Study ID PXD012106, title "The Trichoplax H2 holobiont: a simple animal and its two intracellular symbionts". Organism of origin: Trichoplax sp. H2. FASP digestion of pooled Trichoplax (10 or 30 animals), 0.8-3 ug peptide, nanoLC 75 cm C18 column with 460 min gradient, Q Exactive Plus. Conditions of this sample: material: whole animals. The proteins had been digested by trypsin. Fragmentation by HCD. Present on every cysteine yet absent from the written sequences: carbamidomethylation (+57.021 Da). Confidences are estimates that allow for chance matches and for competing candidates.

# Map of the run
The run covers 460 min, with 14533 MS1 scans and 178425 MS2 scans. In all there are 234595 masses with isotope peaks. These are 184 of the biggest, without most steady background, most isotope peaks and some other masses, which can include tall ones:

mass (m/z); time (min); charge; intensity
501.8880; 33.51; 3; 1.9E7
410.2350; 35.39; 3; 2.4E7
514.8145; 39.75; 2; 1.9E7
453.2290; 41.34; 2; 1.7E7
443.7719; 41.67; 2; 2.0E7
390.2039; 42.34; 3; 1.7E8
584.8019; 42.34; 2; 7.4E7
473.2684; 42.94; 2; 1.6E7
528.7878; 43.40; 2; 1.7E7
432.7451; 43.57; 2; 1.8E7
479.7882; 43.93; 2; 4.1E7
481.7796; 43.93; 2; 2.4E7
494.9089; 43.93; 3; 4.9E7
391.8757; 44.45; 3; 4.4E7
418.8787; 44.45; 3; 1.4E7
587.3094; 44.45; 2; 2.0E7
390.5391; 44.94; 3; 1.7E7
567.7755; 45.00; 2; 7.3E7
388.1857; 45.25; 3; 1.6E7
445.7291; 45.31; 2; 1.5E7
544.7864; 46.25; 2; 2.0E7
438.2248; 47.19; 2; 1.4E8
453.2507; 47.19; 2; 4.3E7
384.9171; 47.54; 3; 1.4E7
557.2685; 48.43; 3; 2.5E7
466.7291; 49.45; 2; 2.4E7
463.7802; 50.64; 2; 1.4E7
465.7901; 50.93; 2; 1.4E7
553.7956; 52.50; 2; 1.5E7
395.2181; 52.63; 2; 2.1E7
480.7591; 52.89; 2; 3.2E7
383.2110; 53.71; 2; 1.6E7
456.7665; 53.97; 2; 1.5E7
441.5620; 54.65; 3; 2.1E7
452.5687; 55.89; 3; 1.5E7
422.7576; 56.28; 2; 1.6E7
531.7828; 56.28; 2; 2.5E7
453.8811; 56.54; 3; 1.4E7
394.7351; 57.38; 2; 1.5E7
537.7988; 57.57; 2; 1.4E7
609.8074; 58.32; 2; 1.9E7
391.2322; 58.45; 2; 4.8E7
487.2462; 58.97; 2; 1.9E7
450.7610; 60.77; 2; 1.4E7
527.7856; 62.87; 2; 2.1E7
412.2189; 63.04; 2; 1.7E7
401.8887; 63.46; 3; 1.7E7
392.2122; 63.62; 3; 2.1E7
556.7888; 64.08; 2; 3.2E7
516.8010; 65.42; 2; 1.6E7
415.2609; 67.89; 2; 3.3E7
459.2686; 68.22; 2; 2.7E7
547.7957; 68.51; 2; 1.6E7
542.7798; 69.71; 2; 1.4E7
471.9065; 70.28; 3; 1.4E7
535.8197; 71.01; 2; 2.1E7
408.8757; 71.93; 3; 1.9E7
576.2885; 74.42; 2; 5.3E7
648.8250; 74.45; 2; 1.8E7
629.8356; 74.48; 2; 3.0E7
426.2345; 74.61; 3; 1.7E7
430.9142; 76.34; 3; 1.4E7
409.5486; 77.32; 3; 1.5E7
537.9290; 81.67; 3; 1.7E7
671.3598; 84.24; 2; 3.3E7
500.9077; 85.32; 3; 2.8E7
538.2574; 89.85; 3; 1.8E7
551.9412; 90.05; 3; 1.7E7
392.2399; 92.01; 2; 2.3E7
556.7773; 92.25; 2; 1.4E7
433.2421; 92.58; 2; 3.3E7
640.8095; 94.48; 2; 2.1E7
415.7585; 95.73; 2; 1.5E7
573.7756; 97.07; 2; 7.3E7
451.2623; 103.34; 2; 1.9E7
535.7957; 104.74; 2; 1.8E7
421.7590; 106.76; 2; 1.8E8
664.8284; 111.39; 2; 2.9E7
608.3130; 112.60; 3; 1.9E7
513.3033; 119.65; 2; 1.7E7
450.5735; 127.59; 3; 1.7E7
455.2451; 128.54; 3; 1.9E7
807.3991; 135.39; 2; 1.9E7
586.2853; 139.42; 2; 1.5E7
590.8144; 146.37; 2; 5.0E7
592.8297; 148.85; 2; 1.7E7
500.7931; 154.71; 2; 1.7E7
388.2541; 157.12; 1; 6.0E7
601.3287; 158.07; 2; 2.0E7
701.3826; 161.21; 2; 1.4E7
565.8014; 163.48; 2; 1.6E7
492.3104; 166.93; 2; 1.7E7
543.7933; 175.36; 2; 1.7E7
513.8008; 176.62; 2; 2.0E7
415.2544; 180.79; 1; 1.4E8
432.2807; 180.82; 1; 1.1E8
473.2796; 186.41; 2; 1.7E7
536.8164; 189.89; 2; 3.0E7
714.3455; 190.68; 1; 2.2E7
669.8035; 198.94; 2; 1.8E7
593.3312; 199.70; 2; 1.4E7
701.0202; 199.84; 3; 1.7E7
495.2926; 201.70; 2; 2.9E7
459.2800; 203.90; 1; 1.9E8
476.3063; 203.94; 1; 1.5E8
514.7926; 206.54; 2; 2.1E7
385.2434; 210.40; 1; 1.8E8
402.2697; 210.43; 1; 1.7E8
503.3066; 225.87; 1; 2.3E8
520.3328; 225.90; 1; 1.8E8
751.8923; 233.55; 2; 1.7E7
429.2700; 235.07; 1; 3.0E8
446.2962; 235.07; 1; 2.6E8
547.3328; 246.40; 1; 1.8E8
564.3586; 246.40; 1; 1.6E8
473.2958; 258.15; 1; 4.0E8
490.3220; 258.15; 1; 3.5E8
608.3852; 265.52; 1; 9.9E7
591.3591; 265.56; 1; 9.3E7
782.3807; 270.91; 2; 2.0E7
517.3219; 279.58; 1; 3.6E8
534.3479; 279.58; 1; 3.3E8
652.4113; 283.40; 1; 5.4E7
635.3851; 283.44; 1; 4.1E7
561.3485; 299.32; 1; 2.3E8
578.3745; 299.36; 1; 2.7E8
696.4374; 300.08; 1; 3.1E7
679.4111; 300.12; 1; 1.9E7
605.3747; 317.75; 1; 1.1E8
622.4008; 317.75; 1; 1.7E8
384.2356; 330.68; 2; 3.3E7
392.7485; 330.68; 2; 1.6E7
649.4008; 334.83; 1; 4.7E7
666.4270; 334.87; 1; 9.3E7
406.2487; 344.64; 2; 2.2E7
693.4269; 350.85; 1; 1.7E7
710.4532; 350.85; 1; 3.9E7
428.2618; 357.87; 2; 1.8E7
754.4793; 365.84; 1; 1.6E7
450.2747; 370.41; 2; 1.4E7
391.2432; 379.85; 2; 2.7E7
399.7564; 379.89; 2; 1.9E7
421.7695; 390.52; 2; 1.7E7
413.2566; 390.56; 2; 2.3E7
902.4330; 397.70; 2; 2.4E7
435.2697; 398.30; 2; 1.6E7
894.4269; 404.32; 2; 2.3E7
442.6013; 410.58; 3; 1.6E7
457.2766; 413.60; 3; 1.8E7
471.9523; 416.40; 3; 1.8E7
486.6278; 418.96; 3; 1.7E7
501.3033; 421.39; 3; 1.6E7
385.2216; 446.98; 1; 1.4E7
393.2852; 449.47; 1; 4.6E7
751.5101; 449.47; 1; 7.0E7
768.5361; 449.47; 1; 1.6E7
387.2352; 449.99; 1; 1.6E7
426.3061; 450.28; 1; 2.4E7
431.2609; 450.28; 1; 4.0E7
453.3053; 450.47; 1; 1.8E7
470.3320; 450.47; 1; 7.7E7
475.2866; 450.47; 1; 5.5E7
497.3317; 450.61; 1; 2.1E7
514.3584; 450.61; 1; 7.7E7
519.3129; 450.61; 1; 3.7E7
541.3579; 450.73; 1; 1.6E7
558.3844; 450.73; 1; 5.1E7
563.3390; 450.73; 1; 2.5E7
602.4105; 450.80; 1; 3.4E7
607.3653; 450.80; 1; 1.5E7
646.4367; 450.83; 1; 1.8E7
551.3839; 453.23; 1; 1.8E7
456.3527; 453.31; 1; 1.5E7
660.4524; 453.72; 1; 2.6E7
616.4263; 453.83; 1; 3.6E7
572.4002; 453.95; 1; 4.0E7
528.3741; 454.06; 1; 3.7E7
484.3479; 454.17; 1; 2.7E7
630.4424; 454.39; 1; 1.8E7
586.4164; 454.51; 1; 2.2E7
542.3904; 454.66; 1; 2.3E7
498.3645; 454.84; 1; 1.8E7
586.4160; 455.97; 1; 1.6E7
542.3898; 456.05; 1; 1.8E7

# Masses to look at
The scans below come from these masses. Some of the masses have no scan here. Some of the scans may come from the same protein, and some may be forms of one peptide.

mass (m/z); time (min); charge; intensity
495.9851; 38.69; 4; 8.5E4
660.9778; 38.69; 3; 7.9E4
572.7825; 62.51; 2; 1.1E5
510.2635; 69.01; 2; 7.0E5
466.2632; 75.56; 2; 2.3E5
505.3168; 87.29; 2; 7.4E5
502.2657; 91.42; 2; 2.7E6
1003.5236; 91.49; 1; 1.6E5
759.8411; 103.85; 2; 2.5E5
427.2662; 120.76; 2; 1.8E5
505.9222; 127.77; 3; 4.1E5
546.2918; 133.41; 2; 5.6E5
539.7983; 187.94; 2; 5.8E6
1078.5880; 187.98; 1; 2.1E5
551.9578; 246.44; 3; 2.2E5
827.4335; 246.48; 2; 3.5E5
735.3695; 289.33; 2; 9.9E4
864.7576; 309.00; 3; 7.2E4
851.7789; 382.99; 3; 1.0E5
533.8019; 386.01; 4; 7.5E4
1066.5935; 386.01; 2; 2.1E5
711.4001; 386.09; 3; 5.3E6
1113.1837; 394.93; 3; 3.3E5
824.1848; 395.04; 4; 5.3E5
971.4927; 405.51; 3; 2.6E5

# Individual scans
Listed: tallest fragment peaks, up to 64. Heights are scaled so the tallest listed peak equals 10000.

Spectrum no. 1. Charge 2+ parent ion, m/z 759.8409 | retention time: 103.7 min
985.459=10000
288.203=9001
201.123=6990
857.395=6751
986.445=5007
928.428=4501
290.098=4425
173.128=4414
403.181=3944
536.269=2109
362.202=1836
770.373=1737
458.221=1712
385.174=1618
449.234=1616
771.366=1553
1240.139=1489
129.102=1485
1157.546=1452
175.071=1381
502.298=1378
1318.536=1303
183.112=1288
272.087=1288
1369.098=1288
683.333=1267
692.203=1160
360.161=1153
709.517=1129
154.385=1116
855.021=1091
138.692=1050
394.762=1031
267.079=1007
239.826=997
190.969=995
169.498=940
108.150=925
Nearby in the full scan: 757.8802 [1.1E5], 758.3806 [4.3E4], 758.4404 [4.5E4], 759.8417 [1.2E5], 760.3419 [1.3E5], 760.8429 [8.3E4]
Sequence: LSSDMGASSFSSSQK [0.99]
Peaks accounted for:
  362.202 y3
  449.234 y4
  536.269 y5
  683.333 y6
  770.373 y7
  857.395 y8
  928.428 y9
  985.459 y10
  1318.536 y13
  201.123 b2
  403.181 b4
  129.102 y1-H2O
  183.112 b2-H2O
  385.174 b4-H2O
  173.128 a2
  175.071 int. SS
  272.087 int. SSD-H2O
  290.098 int. SSD

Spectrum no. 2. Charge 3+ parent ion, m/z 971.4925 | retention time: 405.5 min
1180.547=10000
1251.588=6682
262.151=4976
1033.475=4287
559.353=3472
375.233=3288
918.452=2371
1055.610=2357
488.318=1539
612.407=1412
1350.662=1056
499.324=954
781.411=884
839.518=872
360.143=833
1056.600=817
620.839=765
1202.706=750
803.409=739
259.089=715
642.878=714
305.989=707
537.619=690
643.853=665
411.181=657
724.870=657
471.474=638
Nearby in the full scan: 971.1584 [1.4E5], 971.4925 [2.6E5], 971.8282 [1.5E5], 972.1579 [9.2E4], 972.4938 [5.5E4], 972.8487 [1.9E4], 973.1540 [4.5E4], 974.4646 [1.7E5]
Sequence: KLASVINLSEFTEEVAFDDEDALLSR at M+1 [0.90]
Peaks accounted for:
  262.151 y2
  375.233 y3
  488.318 y4
  559.353 y5
  918.452 y8
  1033.475 y9
  1180.547 y10
  1251.588 y11
  1350.662 y12
  499.324 b5
  612.407 b6
  1055.610 b10
  781.411 b14++
  643.853 b12-NH3++

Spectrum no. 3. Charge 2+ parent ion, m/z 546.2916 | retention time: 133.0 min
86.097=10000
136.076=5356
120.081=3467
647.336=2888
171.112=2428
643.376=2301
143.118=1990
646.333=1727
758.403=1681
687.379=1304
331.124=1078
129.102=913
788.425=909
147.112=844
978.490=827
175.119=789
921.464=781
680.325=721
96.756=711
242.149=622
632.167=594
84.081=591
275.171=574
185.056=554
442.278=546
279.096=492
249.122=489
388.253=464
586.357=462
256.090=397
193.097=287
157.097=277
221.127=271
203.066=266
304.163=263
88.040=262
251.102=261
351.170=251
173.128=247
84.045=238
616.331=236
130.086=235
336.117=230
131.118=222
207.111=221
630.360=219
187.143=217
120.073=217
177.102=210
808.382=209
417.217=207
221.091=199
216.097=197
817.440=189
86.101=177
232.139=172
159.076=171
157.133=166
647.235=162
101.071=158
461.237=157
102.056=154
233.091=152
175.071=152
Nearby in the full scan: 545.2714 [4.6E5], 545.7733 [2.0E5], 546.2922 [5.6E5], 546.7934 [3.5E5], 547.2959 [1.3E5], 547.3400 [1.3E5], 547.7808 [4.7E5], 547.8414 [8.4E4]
Sequence: LGYDGPTIGAK [0.99]
Peaks accounted for:
  147.112 y1
  275.171 y3
  388.253 y4
  586.357 y6
  643.376 y7
  758.403 y8
  921.464 y9
  461.237 y9++
  978.490 y10
  171.112 b2
  129.102 y1-H2O
  130.086 y1-NH3
  143.118 a2
  193.097 int. GY-CO
  221.091 int. GY
  242.149 int. IGA
  251.102 int. YD-CO
  279.096 int. YD
  336.117 int. GYD
  84.081 immonium K-NH3
  86.097 immonium L/I
  88.040 immonium D
  136.076 immonium Y

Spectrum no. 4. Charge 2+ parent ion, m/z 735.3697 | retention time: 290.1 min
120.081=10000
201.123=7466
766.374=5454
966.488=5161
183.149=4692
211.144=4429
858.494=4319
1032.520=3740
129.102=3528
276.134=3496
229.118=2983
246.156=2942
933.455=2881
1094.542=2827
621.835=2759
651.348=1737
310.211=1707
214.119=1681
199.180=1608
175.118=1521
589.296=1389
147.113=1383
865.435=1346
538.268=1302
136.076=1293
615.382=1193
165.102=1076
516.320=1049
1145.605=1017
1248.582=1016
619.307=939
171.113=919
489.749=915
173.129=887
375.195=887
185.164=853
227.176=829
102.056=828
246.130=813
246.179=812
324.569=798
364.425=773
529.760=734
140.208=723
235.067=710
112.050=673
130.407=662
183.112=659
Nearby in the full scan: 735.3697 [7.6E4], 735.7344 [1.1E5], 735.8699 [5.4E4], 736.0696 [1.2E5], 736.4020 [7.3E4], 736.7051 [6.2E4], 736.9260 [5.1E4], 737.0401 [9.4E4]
Sequence: DLFQTVDLYEAR [0.99]
Peaks accounted for:
  175.118 y1
  246.156 y2
  375.195 y3
  538.268 y4
  651.348 y5
  766.374 y6
  865.435 y7
  966.488 y8
  1094.542 y9
  229.118 b2
  201.123 a2
  276.134 int. FQ
  102.056 immonium E
  120.081 immonium F
  136.076 immonium Y

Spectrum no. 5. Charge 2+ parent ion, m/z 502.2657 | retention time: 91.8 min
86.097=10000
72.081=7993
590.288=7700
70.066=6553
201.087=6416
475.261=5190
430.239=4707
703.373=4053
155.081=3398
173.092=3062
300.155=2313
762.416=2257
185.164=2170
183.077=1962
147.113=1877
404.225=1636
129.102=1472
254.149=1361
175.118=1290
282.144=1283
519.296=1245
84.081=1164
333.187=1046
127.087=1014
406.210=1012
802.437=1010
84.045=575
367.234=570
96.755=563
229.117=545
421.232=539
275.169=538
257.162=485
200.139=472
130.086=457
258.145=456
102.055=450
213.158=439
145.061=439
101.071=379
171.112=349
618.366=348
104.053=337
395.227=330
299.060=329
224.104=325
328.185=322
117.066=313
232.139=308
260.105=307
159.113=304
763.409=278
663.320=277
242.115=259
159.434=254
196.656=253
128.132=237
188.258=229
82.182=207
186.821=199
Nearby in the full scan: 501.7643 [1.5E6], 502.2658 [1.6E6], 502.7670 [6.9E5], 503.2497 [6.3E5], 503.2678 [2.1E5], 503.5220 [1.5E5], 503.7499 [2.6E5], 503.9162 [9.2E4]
Sequence: SGPGSVLMQK [0.99]
Peaks accounted for:
  147.113 y1
  275.169 y2
  406.210 y3
  519.296 y4
  618.366 y5
  762.416 y7
  430.239 y8++
  145.061 b2
  242.115 b3
  129.102 y1-H2O
  130.086 y1-NH3
  257.162 y2-H2O
  258.145 y2-NH3
  421.232 y8-H2O++
  224.104 b3-H2O
  117.066 a2
  127.087 int. GP-CO
  155.081 int. GP
  185.164 int. VL-CO
  213.158 int. VL
  260.105 int. MQ
  70.066 immonium P
  72.081 immonium V
  84.045 immonium Q-NH3
  84.081 immonium K-NH3
  86.097 immonium L/I
  101.071 immonium Q
  104.053 immonium M

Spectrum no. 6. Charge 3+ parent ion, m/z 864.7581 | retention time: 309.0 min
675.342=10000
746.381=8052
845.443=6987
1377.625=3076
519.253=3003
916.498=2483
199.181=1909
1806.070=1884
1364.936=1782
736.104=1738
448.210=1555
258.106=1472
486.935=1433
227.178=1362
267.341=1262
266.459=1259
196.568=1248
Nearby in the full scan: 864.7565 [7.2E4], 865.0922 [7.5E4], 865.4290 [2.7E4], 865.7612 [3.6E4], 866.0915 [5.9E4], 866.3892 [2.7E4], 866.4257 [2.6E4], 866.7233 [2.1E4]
Sequence: IITVEDHYYEGGLGEAVAGVASGER [0.90]
Peaks accounted for:
  448.210 y4
  519.253 y5
  675.342 y7
  746.381 y8
  845.443 y9
  916.498 y10
  227.178 b2
  1377.625 b12
  199.181 a2

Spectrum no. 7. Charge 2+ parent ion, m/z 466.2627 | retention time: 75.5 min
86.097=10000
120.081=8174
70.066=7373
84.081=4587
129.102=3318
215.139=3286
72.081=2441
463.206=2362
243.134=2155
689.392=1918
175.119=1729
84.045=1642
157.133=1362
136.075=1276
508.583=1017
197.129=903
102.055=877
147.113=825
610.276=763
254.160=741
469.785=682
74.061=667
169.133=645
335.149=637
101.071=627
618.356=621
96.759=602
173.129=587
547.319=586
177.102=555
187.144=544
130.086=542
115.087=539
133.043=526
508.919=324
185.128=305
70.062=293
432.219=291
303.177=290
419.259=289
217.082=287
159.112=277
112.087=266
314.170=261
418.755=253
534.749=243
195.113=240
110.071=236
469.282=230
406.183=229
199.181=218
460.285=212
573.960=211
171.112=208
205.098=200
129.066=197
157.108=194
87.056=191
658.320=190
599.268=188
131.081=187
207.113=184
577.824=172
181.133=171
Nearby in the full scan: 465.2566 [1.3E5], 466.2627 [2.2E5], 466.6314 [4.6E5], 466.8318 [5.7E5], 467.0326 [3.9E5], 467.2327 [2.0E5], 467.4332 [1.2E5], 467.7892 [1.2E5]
Sequence: LEAASTALR [0.98]
Peaks accounted for:
  175.119 y1
  460.285 y4
  547.319 y5
  618.356 y6
  689.392 y7
  243.134 b2
  314.170 b3
  157.108 y1-H2O
  215.139 a2
  74.061 immonium T
  84.045 immonium E-H2O
  86.097 immonium L/I
  102.055 immonium E
  112.087 immonium R-NH3

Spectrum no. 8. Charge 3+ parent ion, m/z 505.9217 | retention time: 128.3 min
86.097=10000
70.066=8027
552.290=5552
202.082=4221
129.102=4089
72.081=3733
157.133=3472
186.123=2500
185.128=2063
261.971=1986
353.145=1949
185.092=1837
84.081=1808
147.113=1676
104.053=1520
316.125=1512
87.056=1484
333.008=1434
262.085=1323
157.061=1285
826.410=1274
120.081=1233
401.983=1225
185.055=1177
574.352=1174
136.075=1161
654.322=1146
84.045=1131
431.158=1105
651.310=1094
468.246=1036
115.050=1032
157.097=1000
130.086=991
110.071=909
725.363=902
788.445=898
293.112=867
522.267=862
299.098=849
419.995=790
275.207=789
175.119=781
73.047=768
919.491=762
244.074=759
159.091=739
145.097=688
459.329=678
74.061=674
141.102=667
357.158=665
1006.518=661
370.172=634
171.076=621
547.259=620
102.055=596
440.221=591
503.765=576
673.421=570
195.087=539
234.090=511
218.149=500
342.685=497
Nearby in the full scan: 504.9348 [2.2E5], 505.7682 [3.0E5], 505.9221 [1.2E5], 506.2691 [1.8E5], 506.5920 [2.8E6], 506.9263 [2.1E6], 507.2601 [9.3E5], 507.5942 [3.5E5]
Sequence: RQDFVADPTDVPR [0.50]
Peaks accounted for:
  175.119 y1
  186.123 y3++
  342.685 y6++
  547.259 b4
  70.066 immonium P
  72.081 immonium V
  74.061 immonium T
  84.045 immonium Q-NH3
  120.081 immonium F
Likely interfering peptide: SNNVPSMDVDALKK, 3+, precursor 506.59. Ions: y1 147.113, b2 202.082, y2 275.207, b3 316.125, y4 459.329, y5 574.352, y6 673.421, y8 919.491, y9 1006.518

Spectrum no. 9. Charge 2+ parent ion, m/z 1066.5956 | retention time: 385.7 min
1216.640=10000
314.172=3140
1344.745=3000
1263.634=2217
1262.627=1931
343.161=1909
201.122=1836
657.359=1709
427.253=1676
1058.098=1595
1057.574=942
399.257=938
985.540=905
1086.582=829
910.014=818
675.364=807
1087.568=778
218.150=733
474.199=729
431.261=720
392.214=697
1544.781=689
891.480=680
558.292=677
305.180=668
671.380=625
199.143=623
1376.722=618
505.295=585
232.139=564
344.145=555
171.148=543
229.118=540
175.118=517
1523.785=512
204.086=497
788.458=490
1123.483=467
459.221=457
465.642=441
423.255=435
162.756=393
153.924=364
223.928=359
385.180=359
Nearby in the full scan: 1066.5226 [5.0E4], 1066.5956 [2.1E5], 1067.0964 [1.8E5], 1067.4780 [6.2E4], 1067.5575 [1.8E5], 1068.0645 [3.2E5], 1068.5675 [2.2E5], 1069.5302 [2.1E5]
Sequence: VVDIFTLKPIDGDTILSSAK [0.99]
Peaks accounted for:
  218.150 y2
  305.180 y3
  392.214 y4
  505.295 y5
  891.480 y9
  1216.640 y12
  1344.745 y13
  910.014 y17++
  199.143 b2
  314.172 b3
  427.253 b4
  675.364 b6
  788.458 b7
  201.122 y2-NH3
  657.359 b6-H2O
  171.148 a2
  399.257 a4
  1057.574 precursor-H2O++
  1058.098 precursor-NH3++
  229.118 int. DI

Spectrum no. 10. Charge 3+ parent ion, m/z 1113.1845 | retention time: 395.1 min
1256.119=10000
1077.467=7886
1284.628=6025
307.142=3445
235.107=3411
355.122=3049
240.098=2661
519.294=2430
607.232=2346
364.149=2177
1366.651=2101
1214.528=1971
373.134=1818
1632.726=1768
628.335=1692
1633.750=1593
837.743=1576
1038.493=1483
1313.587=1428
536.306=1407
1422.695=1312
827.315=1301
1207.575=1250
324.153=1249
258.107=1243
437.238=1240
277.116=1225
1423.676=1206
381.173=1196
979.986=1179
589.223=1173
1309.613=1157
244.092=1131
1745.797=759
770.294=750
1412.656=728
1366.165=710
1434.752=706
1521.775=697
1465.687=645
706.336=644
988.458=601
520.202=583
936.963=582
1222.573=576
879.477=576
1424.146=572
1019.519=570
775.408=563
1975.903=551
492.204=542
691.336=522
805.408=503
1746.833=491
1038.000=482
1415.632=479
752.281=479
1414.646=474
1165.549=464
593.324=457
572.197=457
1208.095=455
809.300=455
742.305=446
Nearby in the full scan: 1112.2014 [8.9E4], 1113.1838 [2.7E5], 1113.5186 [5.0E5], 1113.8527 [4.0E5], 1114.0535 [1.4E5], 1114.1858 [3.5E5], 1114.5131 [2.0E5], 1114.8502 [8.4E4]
Sequence: SFEQDYGPPEIVTELGYVVHPCEGDLVCK [0.99]
Peaks accounted for:
  307.142 y2
  519.294 y4
  691.336 y6
  1077.467 y9
  1214.528 y10
  1313.587 y11
  1412.656 y12
  1632.726 y14
  1975.903 y17
  988.458 y17++
  1038.000 y18++
  1207.575 y21++
  1256.119 y22++
  1284.628 y23++
  1366.165 y24++
  1423.676 y25++
  235.107 b2
  364.149 b3
  492.204 b4
  607.232 b5
  770.294 b6
  827.315 b7
  1414.646 y25-H2O++
  589.223 b5-H2O
  752.281 b6-H2O
  809.300 b7-H2O
  1745.797 b16-NH3
  742.305 a6
  240.098 int. EQ-H2O
  244.092 int. QD
  258.107 int. EQ
  277.116 int. FE
  324.153 int. PPE
  355.122 int. EQD-H2O
  373.134 int. EQD
  381.173 int. GPPE
  437.238 int. PPEI
  520.202 int. FEQD
  536.306 int. PPEIV

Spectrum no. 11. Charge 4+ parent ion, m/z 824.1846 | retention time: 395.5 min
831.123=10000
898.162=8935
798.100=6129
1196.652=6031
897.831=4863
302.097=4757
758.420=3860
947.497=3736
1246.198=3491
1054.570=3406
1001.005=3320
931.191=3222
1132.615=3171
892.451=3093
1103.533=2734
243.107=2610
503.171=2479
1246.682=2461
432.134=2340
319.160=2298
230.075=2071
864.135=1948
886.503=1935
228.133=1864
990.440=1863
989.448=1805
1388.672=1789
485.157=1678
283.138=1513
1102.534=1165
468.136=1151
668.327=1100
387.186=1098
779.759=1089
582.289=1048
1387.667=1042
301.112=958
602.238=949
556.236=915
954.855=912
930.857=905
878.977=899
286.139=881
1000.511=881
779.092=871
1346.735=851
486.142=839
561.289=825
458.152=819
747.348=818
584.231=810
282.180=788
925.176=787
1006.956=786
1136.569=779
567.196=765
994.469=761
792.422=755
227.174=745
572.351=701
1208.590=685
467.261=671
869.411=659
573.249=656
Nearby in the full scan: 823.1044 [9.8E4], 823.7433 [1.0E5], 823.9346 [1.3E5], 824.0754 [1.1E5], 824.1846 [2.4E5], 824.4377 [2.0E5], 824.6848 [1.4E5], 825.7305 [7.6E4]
Sequence: SDNDAVTVVGAGVTLHEAISAANTLKGEGINIR at M+1 [0.90]
Peaks accounted for:
  572.351 y5
  758.420 y7
  886.503 y8
  878.977 y17++
  947.497 y18++
  1054.570 y20++
  1132.615 y22++
  779.092 y23+++
  1196.652 y24++
  798.100 y24+++
  1246.198 y25++
  831.123 y25+++
  864.135 y26+++
  897.831 y27+++
  930.857 y28+++
  432.134 b4
  503.171 b5
  602.238 b6
  485.157 b5-H2O
  486.142 b5-NH3
  584.231 b6-H2O
  228.133 int. IN
  230.075 int. DN
  286.139 int. DAV
  301.112 int. NDA
  387.186 int. DAVT
  898.162 y27+++ iso1
  931.191 y28+++ iso1

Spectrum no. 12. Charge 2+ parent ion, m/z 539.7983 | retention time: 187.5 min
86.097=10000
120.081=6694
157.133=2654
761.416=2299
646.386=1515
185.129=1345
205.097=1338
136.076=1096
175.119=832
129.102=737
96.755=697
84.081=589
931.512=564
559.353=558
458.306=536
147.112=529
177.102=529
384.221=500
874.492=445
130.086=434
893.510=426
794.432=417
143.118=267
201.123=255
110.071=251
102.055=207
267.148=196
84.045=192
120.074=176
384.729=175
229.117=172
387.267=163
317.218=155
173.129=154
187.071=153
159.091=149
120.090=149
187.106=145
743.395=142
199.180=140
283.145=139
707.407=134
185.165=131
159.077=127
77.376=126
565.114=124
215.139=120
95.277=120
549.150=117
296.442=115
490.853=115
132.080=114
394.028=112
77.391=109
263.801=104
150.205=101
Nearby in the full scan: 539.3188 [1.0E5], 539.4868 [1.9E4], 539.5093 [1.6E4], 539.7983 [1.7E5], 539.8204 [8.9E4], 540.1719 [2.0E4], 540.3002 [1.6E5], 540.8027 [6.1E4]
Sequence: FGIDSTAIVR [0.99]
Peaks accounted for:
  175.119 y1
  387.267 y3
  458.306 y4
  559.353 y5
  646.386 y6
  761.416 y7
  874.492 y8
  931.512 y9
  205.097 b2
  743.395 y7-H2O
  177.102 a2
  157.133 int. AI-CO
  185.129 int. AI
  201.123 int. ID-CO
  229.117 int. ID
  86.097 immonium L/I
  120.081 immonium F

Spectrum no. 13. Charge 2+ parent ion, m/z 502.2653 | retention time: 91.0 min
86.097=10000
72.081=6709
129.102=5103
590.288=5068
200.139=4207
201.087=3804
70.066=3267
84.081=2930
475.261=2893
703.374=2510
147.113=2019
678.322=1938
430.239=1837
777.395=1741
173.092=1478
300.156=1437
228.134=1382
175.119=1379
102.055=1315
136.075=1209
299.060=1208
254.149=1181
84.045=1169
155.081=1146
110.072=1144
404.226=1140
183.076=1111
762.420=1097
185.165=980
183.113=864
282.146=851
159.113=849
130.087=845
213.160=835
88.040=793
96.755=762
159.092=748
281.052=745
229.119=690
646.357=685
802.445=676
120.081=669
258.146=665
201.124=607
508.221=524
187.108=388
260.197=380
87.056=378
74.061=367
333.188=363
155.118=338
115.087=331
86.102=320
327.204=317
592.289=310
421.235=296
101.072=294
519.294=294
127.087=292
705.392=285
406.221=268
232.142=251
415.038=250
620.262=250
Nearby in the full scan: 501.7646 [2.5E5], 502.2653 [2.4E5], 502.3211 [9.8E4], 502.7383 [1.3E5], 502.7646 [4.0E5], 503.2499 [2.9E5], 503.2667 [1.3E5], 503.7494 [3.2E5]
Same precursor as scan 5. Recurring here: that scan's y1, y4, y7 and y8++.
Sequence: SGPGSVLMQK [0.99]
Peaks accounted for:
  147.113 y1
  519.294 y4
  705.392 y6
  762.420 y7
  430.239 y8++
  129.102 y1-H2O
  130.087 y1-NH3
  258.146 y2-NH3
  421.235 y8-H2O++
  70.066 immonium P
  72.081 immonium V
  84.045 immonium Q-NH3
  84.081 immonium K-NH3
  86.097 immonium L/I
  101.072 immonium Q

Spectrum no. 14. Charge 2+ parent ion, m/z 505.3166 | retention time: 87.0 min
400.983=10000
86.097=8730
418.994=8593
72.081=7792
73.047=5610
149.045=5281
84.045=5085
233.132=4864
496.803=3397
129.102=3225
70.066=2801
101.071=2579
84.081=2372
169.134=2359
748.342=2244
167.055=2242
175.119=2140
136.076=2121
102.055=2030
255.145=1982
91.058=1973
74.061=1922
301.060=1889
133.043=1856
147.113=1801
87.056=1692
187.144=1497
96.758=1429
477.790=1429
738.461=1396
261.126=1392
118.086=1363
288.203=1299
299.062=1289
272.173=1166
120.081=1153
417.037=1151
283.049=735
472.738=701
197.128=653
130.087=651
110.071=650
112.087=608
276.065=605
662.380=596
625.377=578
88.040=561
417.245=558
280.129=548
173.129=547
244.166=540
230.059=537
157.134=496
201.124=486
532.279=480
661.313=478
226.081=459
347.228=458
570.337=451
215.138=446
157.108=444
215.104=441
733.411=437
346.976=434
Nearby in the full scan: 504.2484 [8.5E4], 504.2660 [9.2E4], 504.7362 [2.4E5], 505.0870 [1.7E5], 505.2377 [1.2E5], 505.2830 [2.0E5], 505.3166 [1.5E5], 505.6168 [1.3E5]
Sequence: RLAVNAIPR [0.95]
Peaks accounted for:
  175.119 y1
  272.173 y2
  570.337 y5
  625.377 b6
  738.461 b7
  157.108 y1-H2O
  255.145 y2-NH3
  496.803 precursor-NH3++
  70.066 immonium P
  72.081 immonium V
  86.097 immonium L/I
  87.056 immonium N
  112.087 immonium R-NH3

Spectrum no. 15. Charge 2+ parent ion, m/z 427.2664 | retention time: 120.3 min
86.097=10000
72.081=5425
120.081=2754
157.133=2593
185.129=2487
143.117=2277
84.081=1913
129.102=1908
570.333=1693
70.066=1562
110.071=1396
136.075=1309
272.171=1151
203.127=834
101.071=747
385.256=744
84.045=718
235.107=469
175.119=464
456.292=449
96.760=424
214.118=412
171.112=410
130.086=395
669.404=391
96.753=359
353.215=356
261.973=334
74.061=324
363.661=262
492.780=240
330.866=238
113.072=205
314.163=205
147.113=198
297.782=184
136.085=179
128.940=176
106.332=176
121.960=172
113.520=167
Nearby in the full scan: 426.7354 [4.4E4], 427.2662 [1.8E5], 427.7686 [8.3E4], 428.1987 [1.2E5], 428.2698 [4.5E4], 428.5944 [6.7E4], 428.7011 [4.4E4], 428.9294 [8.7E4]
Compared with scan 14, this peptide measures about 156.10 Da lighter. The peaks in common include that scan's y1, y2 and y5.
Sequence: LAVNAIPR [0.99]
Peaks accounted for:
  175.119 y1
  272.171 y2
  385.256 y3
  456.292 y4
  570.333 y5
  669.404 y6
  185.129 b2
  157.133 a2
  143.117 int. AV-CO
  171.112 int. AV
  214.118 int. VN
  70.066 immonium P
  72.081 immonium V
  86.097 immonium L/I

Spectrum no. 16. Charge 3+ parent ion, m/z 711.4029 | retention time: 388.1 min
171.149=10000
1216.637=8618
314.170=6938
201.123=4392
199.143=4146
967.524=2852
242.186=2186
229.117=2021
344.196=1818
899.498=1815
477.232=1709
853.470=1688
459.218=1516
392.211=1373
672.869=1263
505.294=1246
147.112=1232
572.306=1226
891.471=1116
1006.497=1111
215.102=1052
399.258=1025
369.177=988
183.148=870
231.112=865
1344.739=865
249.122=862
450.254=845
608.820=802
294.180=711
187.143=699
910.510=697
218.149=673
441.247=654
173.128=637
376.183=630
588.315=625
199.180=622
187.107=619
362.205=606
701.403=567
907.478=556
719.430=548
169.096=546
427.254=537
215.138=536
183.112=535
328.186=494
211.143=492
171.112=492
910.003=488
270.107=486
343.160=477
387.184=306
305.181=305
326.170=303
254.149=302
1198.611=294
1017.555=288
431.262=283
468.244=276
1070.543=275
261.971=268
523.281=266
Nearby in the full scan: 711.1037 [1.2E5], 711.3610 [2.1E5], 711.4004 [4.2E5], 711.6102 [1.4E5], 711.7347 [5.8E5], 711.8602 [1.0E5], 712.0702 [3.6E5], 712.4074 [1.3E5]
Same neutral mass as scan 9, in a different charge state, but 2 min later. Shared peaks include scan 9's y2, y3, y4, y5, y9, y12, y13 and y17++.
Sequence: VVDIFTLKPIDGDTILSSAK [0.99]
Peaks accounted for:
  147.112 y1
  218.149 y2
  305.181 y3
  392.211 y4
  505.294 y5
  719.430 y7
  891.471 y9
  1006.497 y10
  1216.637 y12
  608.820 y12++
  1344.739 y13
  672.869 y13++
  853.470 y16++
  910.003 y17++
  967.524 y18++
  199.143 b2
  314.170 b3
  427.254 b4
  201.123 y2-NH3
  171.149 a2
  399.258 a4
  183.148 int. PI-CO
  187.107 int. VD-CO
  187.143 int. TL-CO
  211.143 int. PI
  215.102 int. VD
  215.138 int. TL
  229.117 int. DI
  231.112 int. FT-H2O
  242.186 int. LK
  249.122 int. FT
  326.170 int. PID
  328.186 int. VDI
  344.196 int. IFT-H2O
  362.205 int. IFT
  376.183 int. DIF
  387.184 int. GDTI
  477.232 int. DIFT
  910.510 y17++ iso1

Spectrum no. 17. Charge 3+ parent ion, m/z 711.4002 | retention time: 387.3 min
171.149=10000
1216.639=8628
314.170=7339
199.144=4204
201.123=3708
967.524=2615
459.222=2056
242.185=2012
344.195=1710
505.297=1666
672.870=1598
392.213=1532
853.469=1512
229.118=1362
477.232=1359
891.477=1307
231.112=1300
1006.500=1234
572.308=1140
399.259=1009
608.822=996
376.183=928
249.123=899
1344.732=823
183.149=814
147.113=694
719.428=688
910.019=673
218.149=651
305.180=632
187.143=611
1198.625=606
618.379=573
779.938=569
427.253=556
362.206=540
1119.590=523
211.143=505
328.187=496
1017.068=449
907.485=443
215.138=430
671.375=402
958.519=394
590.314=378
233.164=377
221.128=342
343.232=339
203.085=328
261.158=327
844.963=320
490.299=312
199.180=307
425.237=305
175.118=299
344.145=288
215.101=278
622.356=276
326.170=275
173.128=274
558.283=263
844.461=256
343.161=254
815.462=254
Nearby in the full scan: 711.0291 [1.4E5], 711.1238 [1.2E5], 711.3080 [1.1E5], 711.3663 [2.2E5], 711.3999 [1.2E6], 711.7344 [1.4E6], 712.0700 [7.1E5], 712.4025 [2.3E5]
The same neutral mass as scan 9, in a different charge state, but 2 min later. Recurring here: that scan's y2, y3, y4, y5, y9, y12, y13 and y17++.
Sequence: VVDIFTLKPIDGDTILSSAK [0.99]
Peaks accounted for:
  147.113 y1
  218.149 y2
  305.180 y3
  392.213 y4
  505.297 y5
  618.379 y6
  719.428 y7
  891.477 y9
  1006.500 y10
  1119.590 y11
  1216.639 y12
  608.822 y12++
  1344.732 y13
  672.870 y13++
  779.938 y15++
  853.469 y16++
  910.019 y17++
  967.524 y18++
  1017.068 y19++
  199.144 b2
  314.170 b3
  427.253 b4
  201.123 y2-NH3
  1198.625 y12-H2O
  844.461 y16-H2O++
  844.963 y16-NH3++
  958.519 y18-H2O++
  171.149 a2
  399.259 a4
  183.149 int. PI-CO
  187.143 int. TL-CO
  211.143 int. PI
  215.101 int. VD
  215.138 int. TL
  221.128 int. FT-CO
  229.118 int. DI
  231.112 int. FT-H2O
  233.164 int. IF-CO
  242.185 int. LK
  249.123 int. FT
  261.158 int. IF
  326.170 int. PID
  328.187 int. VDI
  343.232 int. TLK
  344.195 int. IFT-H2O
  362.206 int. IFT
  376.183 int. DIF
  477.232 int. DIFT
  490.299 int. FTLK

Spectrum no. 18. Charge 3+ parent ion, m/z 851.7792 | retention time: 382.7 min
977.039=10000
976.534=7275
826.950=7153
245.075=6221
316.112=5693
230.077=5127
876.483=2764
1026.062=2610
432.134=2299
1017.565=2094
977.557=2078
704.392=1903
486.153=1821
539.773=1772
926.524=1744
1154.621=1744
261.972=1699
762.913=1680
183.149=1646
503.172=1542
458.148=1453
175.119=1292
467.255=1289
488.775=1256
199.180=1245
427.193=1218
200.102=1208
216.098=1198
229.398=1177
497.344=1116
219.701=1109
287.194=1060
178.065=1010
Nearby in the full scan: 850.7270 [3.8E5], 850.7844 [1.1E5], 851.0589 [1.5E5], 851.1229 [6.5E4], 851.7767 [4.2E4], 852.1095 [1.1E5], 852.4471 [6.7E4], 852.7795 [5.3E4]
Sequence: SDNDAVTVVGAGVTLHEAISAANTLK [0.90]
Peaks accounted for:
  704.392 y7
  1017.565 y10
  1154.621 y11
  762.913 y15++
  826.950 y17++
  876.483 y18++
  976.534 y20++
  1026.062 y21++
  432.134 b4
  503.172 b5
  486.153 b5-NH3
  977.039 y20++ iso1

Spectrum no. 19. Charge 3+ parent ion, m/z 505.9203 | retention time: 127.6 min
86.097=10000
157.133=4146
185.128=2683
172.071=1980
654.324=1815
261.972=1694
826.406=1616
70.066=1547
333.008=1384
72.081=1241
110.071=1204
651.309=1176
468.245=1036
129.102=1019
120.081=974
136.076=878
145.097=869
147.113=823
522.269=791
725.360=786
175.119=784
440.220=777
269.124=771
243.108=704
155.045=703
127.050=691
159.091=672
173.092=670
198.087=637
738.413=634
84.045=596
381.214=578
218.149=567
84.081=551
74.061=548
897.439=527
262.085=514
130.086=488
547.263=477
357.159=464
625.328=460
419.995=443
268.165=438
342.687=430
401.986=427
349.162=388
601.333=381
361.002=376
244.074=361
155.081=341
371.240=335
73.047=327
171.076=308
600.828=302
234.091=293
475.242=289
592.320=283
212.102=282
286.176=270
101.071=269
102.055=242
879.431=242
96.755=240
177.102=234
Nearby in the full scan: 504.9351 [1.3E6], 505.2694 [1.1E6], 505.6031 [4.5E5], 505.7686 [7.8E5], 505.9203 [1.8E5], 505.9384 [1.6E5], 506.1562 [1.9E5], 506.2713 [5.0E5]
Sequence: RQDFVADPTDVPR [0.45]
Peaks accounted for:
  175.119 y1
  371.240 y3
  342.687 y6++
  547.263 b4
  70.066 immonium P
  72.081 immonium V
  74.061 immonium T
  84.045 immonium Q-NH3
  101.071 immonium Q
  120.081 immonium F
Likely interfering peptide: LATAWSYAK, 2+, precursor 505.77. Ions: y1 147.113, b2 185.128, y2 218.149, b3 286.176, y3 381.214, y4 468.245, y5 654.324, y6 725.360, y7 826.406

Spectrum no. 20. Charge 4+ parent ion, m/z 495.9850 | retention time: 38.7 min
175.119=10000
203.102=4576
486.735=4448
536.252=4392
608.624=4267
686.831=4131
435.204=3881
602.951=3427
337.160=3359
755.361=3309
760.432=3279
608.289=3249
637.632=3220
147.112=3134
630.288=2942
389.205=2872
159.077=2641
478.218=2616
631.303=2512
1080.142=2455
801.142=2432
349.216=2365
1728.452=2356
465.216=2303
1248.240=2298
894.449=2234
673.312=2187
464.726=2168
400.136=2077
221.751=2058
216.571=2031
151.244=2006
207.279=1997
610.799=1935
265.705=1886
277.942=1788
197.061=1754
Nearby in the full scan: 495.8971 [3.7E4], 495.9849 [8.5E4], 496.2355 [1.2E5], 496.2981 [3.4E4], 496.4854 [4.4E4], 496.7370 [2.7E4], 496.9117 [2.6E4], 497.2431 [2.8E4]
Sequence: ASGQQHIEAEKEHTMER [0.99]
Peaks accounted for:
  175.119 y1
  435.204 y3
  536.252 y4
  673.312 y5
  337.160 y5++
  630.288 y10++
  686.831 y11++
  755.361 y12++
  608.289 y15+++
  159.077 b2
  608.624 y15+++ iso1

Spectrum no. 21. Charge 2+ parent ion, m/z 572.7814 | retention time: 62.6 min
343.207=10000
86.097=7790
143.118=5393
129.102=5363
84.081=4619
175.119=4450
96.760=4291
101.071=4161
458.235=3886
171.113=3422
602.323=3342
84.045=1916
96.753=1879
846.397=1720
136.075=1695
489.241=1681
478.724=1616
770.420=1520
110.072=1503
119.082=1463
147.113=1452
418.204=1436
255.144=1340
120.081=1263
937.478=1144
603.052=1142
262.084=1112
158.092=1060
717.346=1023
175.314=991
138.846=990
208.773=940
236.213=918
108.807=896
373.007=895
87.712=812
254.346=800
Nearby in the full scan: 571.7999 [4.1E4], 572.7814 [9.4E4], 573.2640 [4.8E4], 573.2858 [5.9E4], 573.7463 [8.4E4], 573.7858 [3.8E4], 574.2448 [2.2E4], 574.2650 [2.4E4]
Sequence: AVQEDLANER [0.99]
Peaks accounted for:
  175.119 y1
  418.204 y3
  489.241 y4
  602.323 y5
  717.346 y6
  846.397 y7
  171.113 b2
  158.092 y1-NH3
  478.724 y8-H2O++
  143.118 a2
  84.045 immonium E-H2O
  86.097 immonium L/I
  101.071 immonium Q

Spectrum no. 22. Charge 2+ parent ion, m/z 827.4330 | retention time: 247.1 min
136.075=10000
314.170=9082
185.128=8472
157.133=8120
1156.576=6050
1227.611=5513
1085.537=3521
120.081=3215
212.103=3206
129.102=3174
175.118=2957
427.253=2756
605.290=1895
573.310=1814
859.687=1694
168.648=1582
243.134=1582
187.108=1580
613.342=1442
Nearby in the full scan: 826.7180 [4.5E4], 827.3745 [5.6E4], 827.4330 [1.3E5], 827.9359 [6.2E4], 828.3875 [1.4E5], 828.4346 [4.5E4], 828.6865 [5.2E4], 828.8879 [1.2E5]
Sequence: AIELAANYNGITFTR [0.90]
Peaks accounted for:
  175.118 y1
  1085.537 y9
  1156.576 y10
  1227.611 y11
  185.128 b2
  314.170 b3
  427.253 b4
  157.133 a2
  243.134 int. IE
  120.081 immonium F
  136.075 immonium Y

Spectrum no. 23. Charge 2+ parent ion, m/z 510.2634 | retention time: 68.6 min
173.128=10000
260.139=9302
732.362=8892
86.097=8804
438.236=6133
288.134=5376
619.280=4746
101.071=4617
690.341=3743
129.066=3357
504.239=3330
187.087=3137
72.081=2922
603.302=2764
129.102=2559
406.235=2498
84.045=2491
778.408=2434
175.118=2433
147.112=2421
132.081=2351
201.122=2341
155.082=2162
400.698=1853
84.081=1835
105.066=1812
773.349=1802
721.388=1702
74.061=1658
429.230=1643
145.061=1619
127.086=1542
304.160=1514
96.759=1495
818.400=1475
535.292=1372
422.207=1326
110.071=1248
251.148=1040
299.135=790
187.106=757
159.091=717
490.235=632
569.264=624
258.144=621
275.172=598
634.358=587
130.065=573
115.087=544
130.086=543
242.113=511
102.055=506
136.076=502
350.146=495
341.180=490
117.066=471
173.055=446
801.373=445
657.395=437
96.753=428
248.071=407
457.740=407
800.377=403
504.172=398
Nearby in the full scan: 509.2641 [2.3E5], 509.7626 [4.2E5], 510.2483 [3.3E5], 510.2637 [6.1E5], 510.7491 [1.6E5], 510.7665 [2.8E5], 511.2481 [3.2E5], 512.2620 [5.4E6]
Relative to scan 5, the neutral mass is about 16.00 Da heavier. Shared peaks include that scan's b2, b3, y1 and y2. Moved by the same mass, divided by the ion's charge: scan 5's y3 to 422.207, y4 to 535.292, y5 to 634.358, y7 to 778.408, y8++ to 438.236.
Sequence: SGPGSVLM[Oxidation]QK [0.99]
Peaks accounted for:
  147.112 y1
  275.172 y2
  422.207 y3
  535.292 y4
  634.358 y5
  721.388 y6
  778.408 y7
  438.236 y8++
  145.061 b2
  242.113 b3
  299.135 b4
  129.102 y1-H2O
  130.086 y1-NH3
  258.144 y2-NH3
  657.395 y6-CH4SO
  406.235 y8-CH4SO++
  429.230 y8-H2O++
  457.740 y9-H2O++
  117.066 a2
  341.180 int. PGSV
  72.081 immonium V
  84.045 immonium Q-NH3
  84.081 immonium K-NH3
  86.097 immonium L/I
  101.071 immonium Q

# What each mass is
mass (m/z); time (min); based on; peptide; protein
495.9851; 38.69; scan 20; ASGQQHIEAEKEHTMER; Coiled-coil domain-containing protein 170 (B3RYT9)
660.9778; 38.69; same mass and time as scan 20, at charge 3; ASGQQHIEAEKEHTMER; Coiled-coil domain-containing protein 170 (B3RYT9)
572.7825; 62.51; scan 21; AVQEDLANER; Coiled-coil domain-containing protein 170 (B3RYT9)
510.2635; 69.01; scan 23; SGPGSVLM[Oxidation]QK; Transketolase (B3S0U4)
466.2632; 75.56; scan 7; LEAASTALR; Coiled-coil domain-containing protein 170 (B3RYT9)
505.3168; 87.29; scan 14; RLAVNAIPR; Transketolase (B3S0U4)
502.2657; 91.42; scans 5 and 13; SGPGSVLMQK; Transketolase (B3S0U4)
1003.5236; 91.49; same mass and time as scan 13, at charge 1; SGPGSVLMQK; Transketolase (B3S0U4)
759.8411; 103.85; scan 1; LSSDMGASSFSSSQK; H/ACA ribonucleoprotein complex subunit (B3RVQ8)
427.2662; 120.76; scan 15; LAVNAIPR; Transketolase (B3S0U4)
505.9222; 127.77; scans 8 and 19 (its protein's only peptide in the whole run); RQDFVADPTDVPR (only a guess); Uncharacterized protein (B3S1Z0), if the peptide is right (rests on one peptide)
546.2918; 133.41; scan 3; LGYDGPTIGAK; Calponin-homology (CH) domain-containing protein (B3RX63)
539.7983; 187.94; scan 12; FGIDSTAIVR; Transketolase (B3S0U4)
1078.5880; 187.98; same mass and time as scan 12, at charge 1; FGIDSTAIVR; Transketolase (B3S0U4)
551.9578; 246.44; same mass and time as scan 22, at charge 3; AIELAANYNGITFTR; Transketolase (B3S0U4)
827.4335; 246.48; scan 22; AIELAANYNGITFTR; Transketolase (B3S0U4)
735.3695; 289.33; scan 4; DLFQTVDLYEAR; Calponin-homology (CH) domain-containing protein (B3RX63)
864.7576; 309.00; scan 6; IITVEDHYYEGGLGEAVAGVASGER; Transketolase (B3S0U4)
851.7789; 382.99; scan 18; SDNDAVTVVGAGVTLHEAISAANTLK; Transketolase (B3S0U4)
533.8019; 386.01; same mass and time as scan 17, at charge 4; VVDIFTLKPIDGDTILSSAK; Transketolase (B3S0U4)
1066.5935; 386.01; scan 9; VVDIFTLKPIDGDTILSSAK; Transketolase (B3S0U4)
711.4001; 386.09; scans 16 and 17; VVDIFTLKPIDGDTILSSAK; Transketolase (B3S0U4)
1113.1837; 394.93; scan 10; SFEQDYGPPEIVTELGYVVHPCEGDLVCK; H/ACA ribonucleoprotein complex subunit (B3RVQ8)
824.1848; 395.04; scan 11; SDNDAVTVVGAGVTLHEAISAANTLKGEGINIR at M+1; Transketolase (B3S0U4)
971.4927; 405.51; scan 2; KLASVINLSEFTEEVAFDDEDALLSR at M+1; Coiled-coil domain-containing protein 170 (B3RYT9)

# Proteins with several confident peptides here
- Scans 1 and 10: 2 peptides of H/ACA ribonucleoprotein complex subunit (TRIADDRAFT_55741, B3RVQ8, Trichoplax adhaerens). These scans cover residues 42-70 and 110-124 of its 237 residues.
- Scans 2, 7, 20 and 21: 4 peptides of Coiled-coil domain-containing protein 170 (TRIADDRAFT_57212, B3RYT9, Trichoplax adhaerens). These scans cover residues 151-160, 389-397, 541-566 and 620-636 of its 816 residues.
- Scans 3 and 4: 2 peptides of Calponin-homology (CH) domain-containing protein (TRIADDRAFT_57010, B3RX63, Trichoplax adhaerens). These scans cover residues 96-107 and 126-136 of its 178 residues.
- Scans 5, 6, 9, 11, 12, 13, 14, 15, 16, 17, 18, 22 and 23: 9 peptides of Transketolase (TRIADDRAFT_37809, B3S0U4, Trichoplax adhaerens). These scans cover residues 460-474, 501-553, 559-583 and 589-617 of its 624 residues.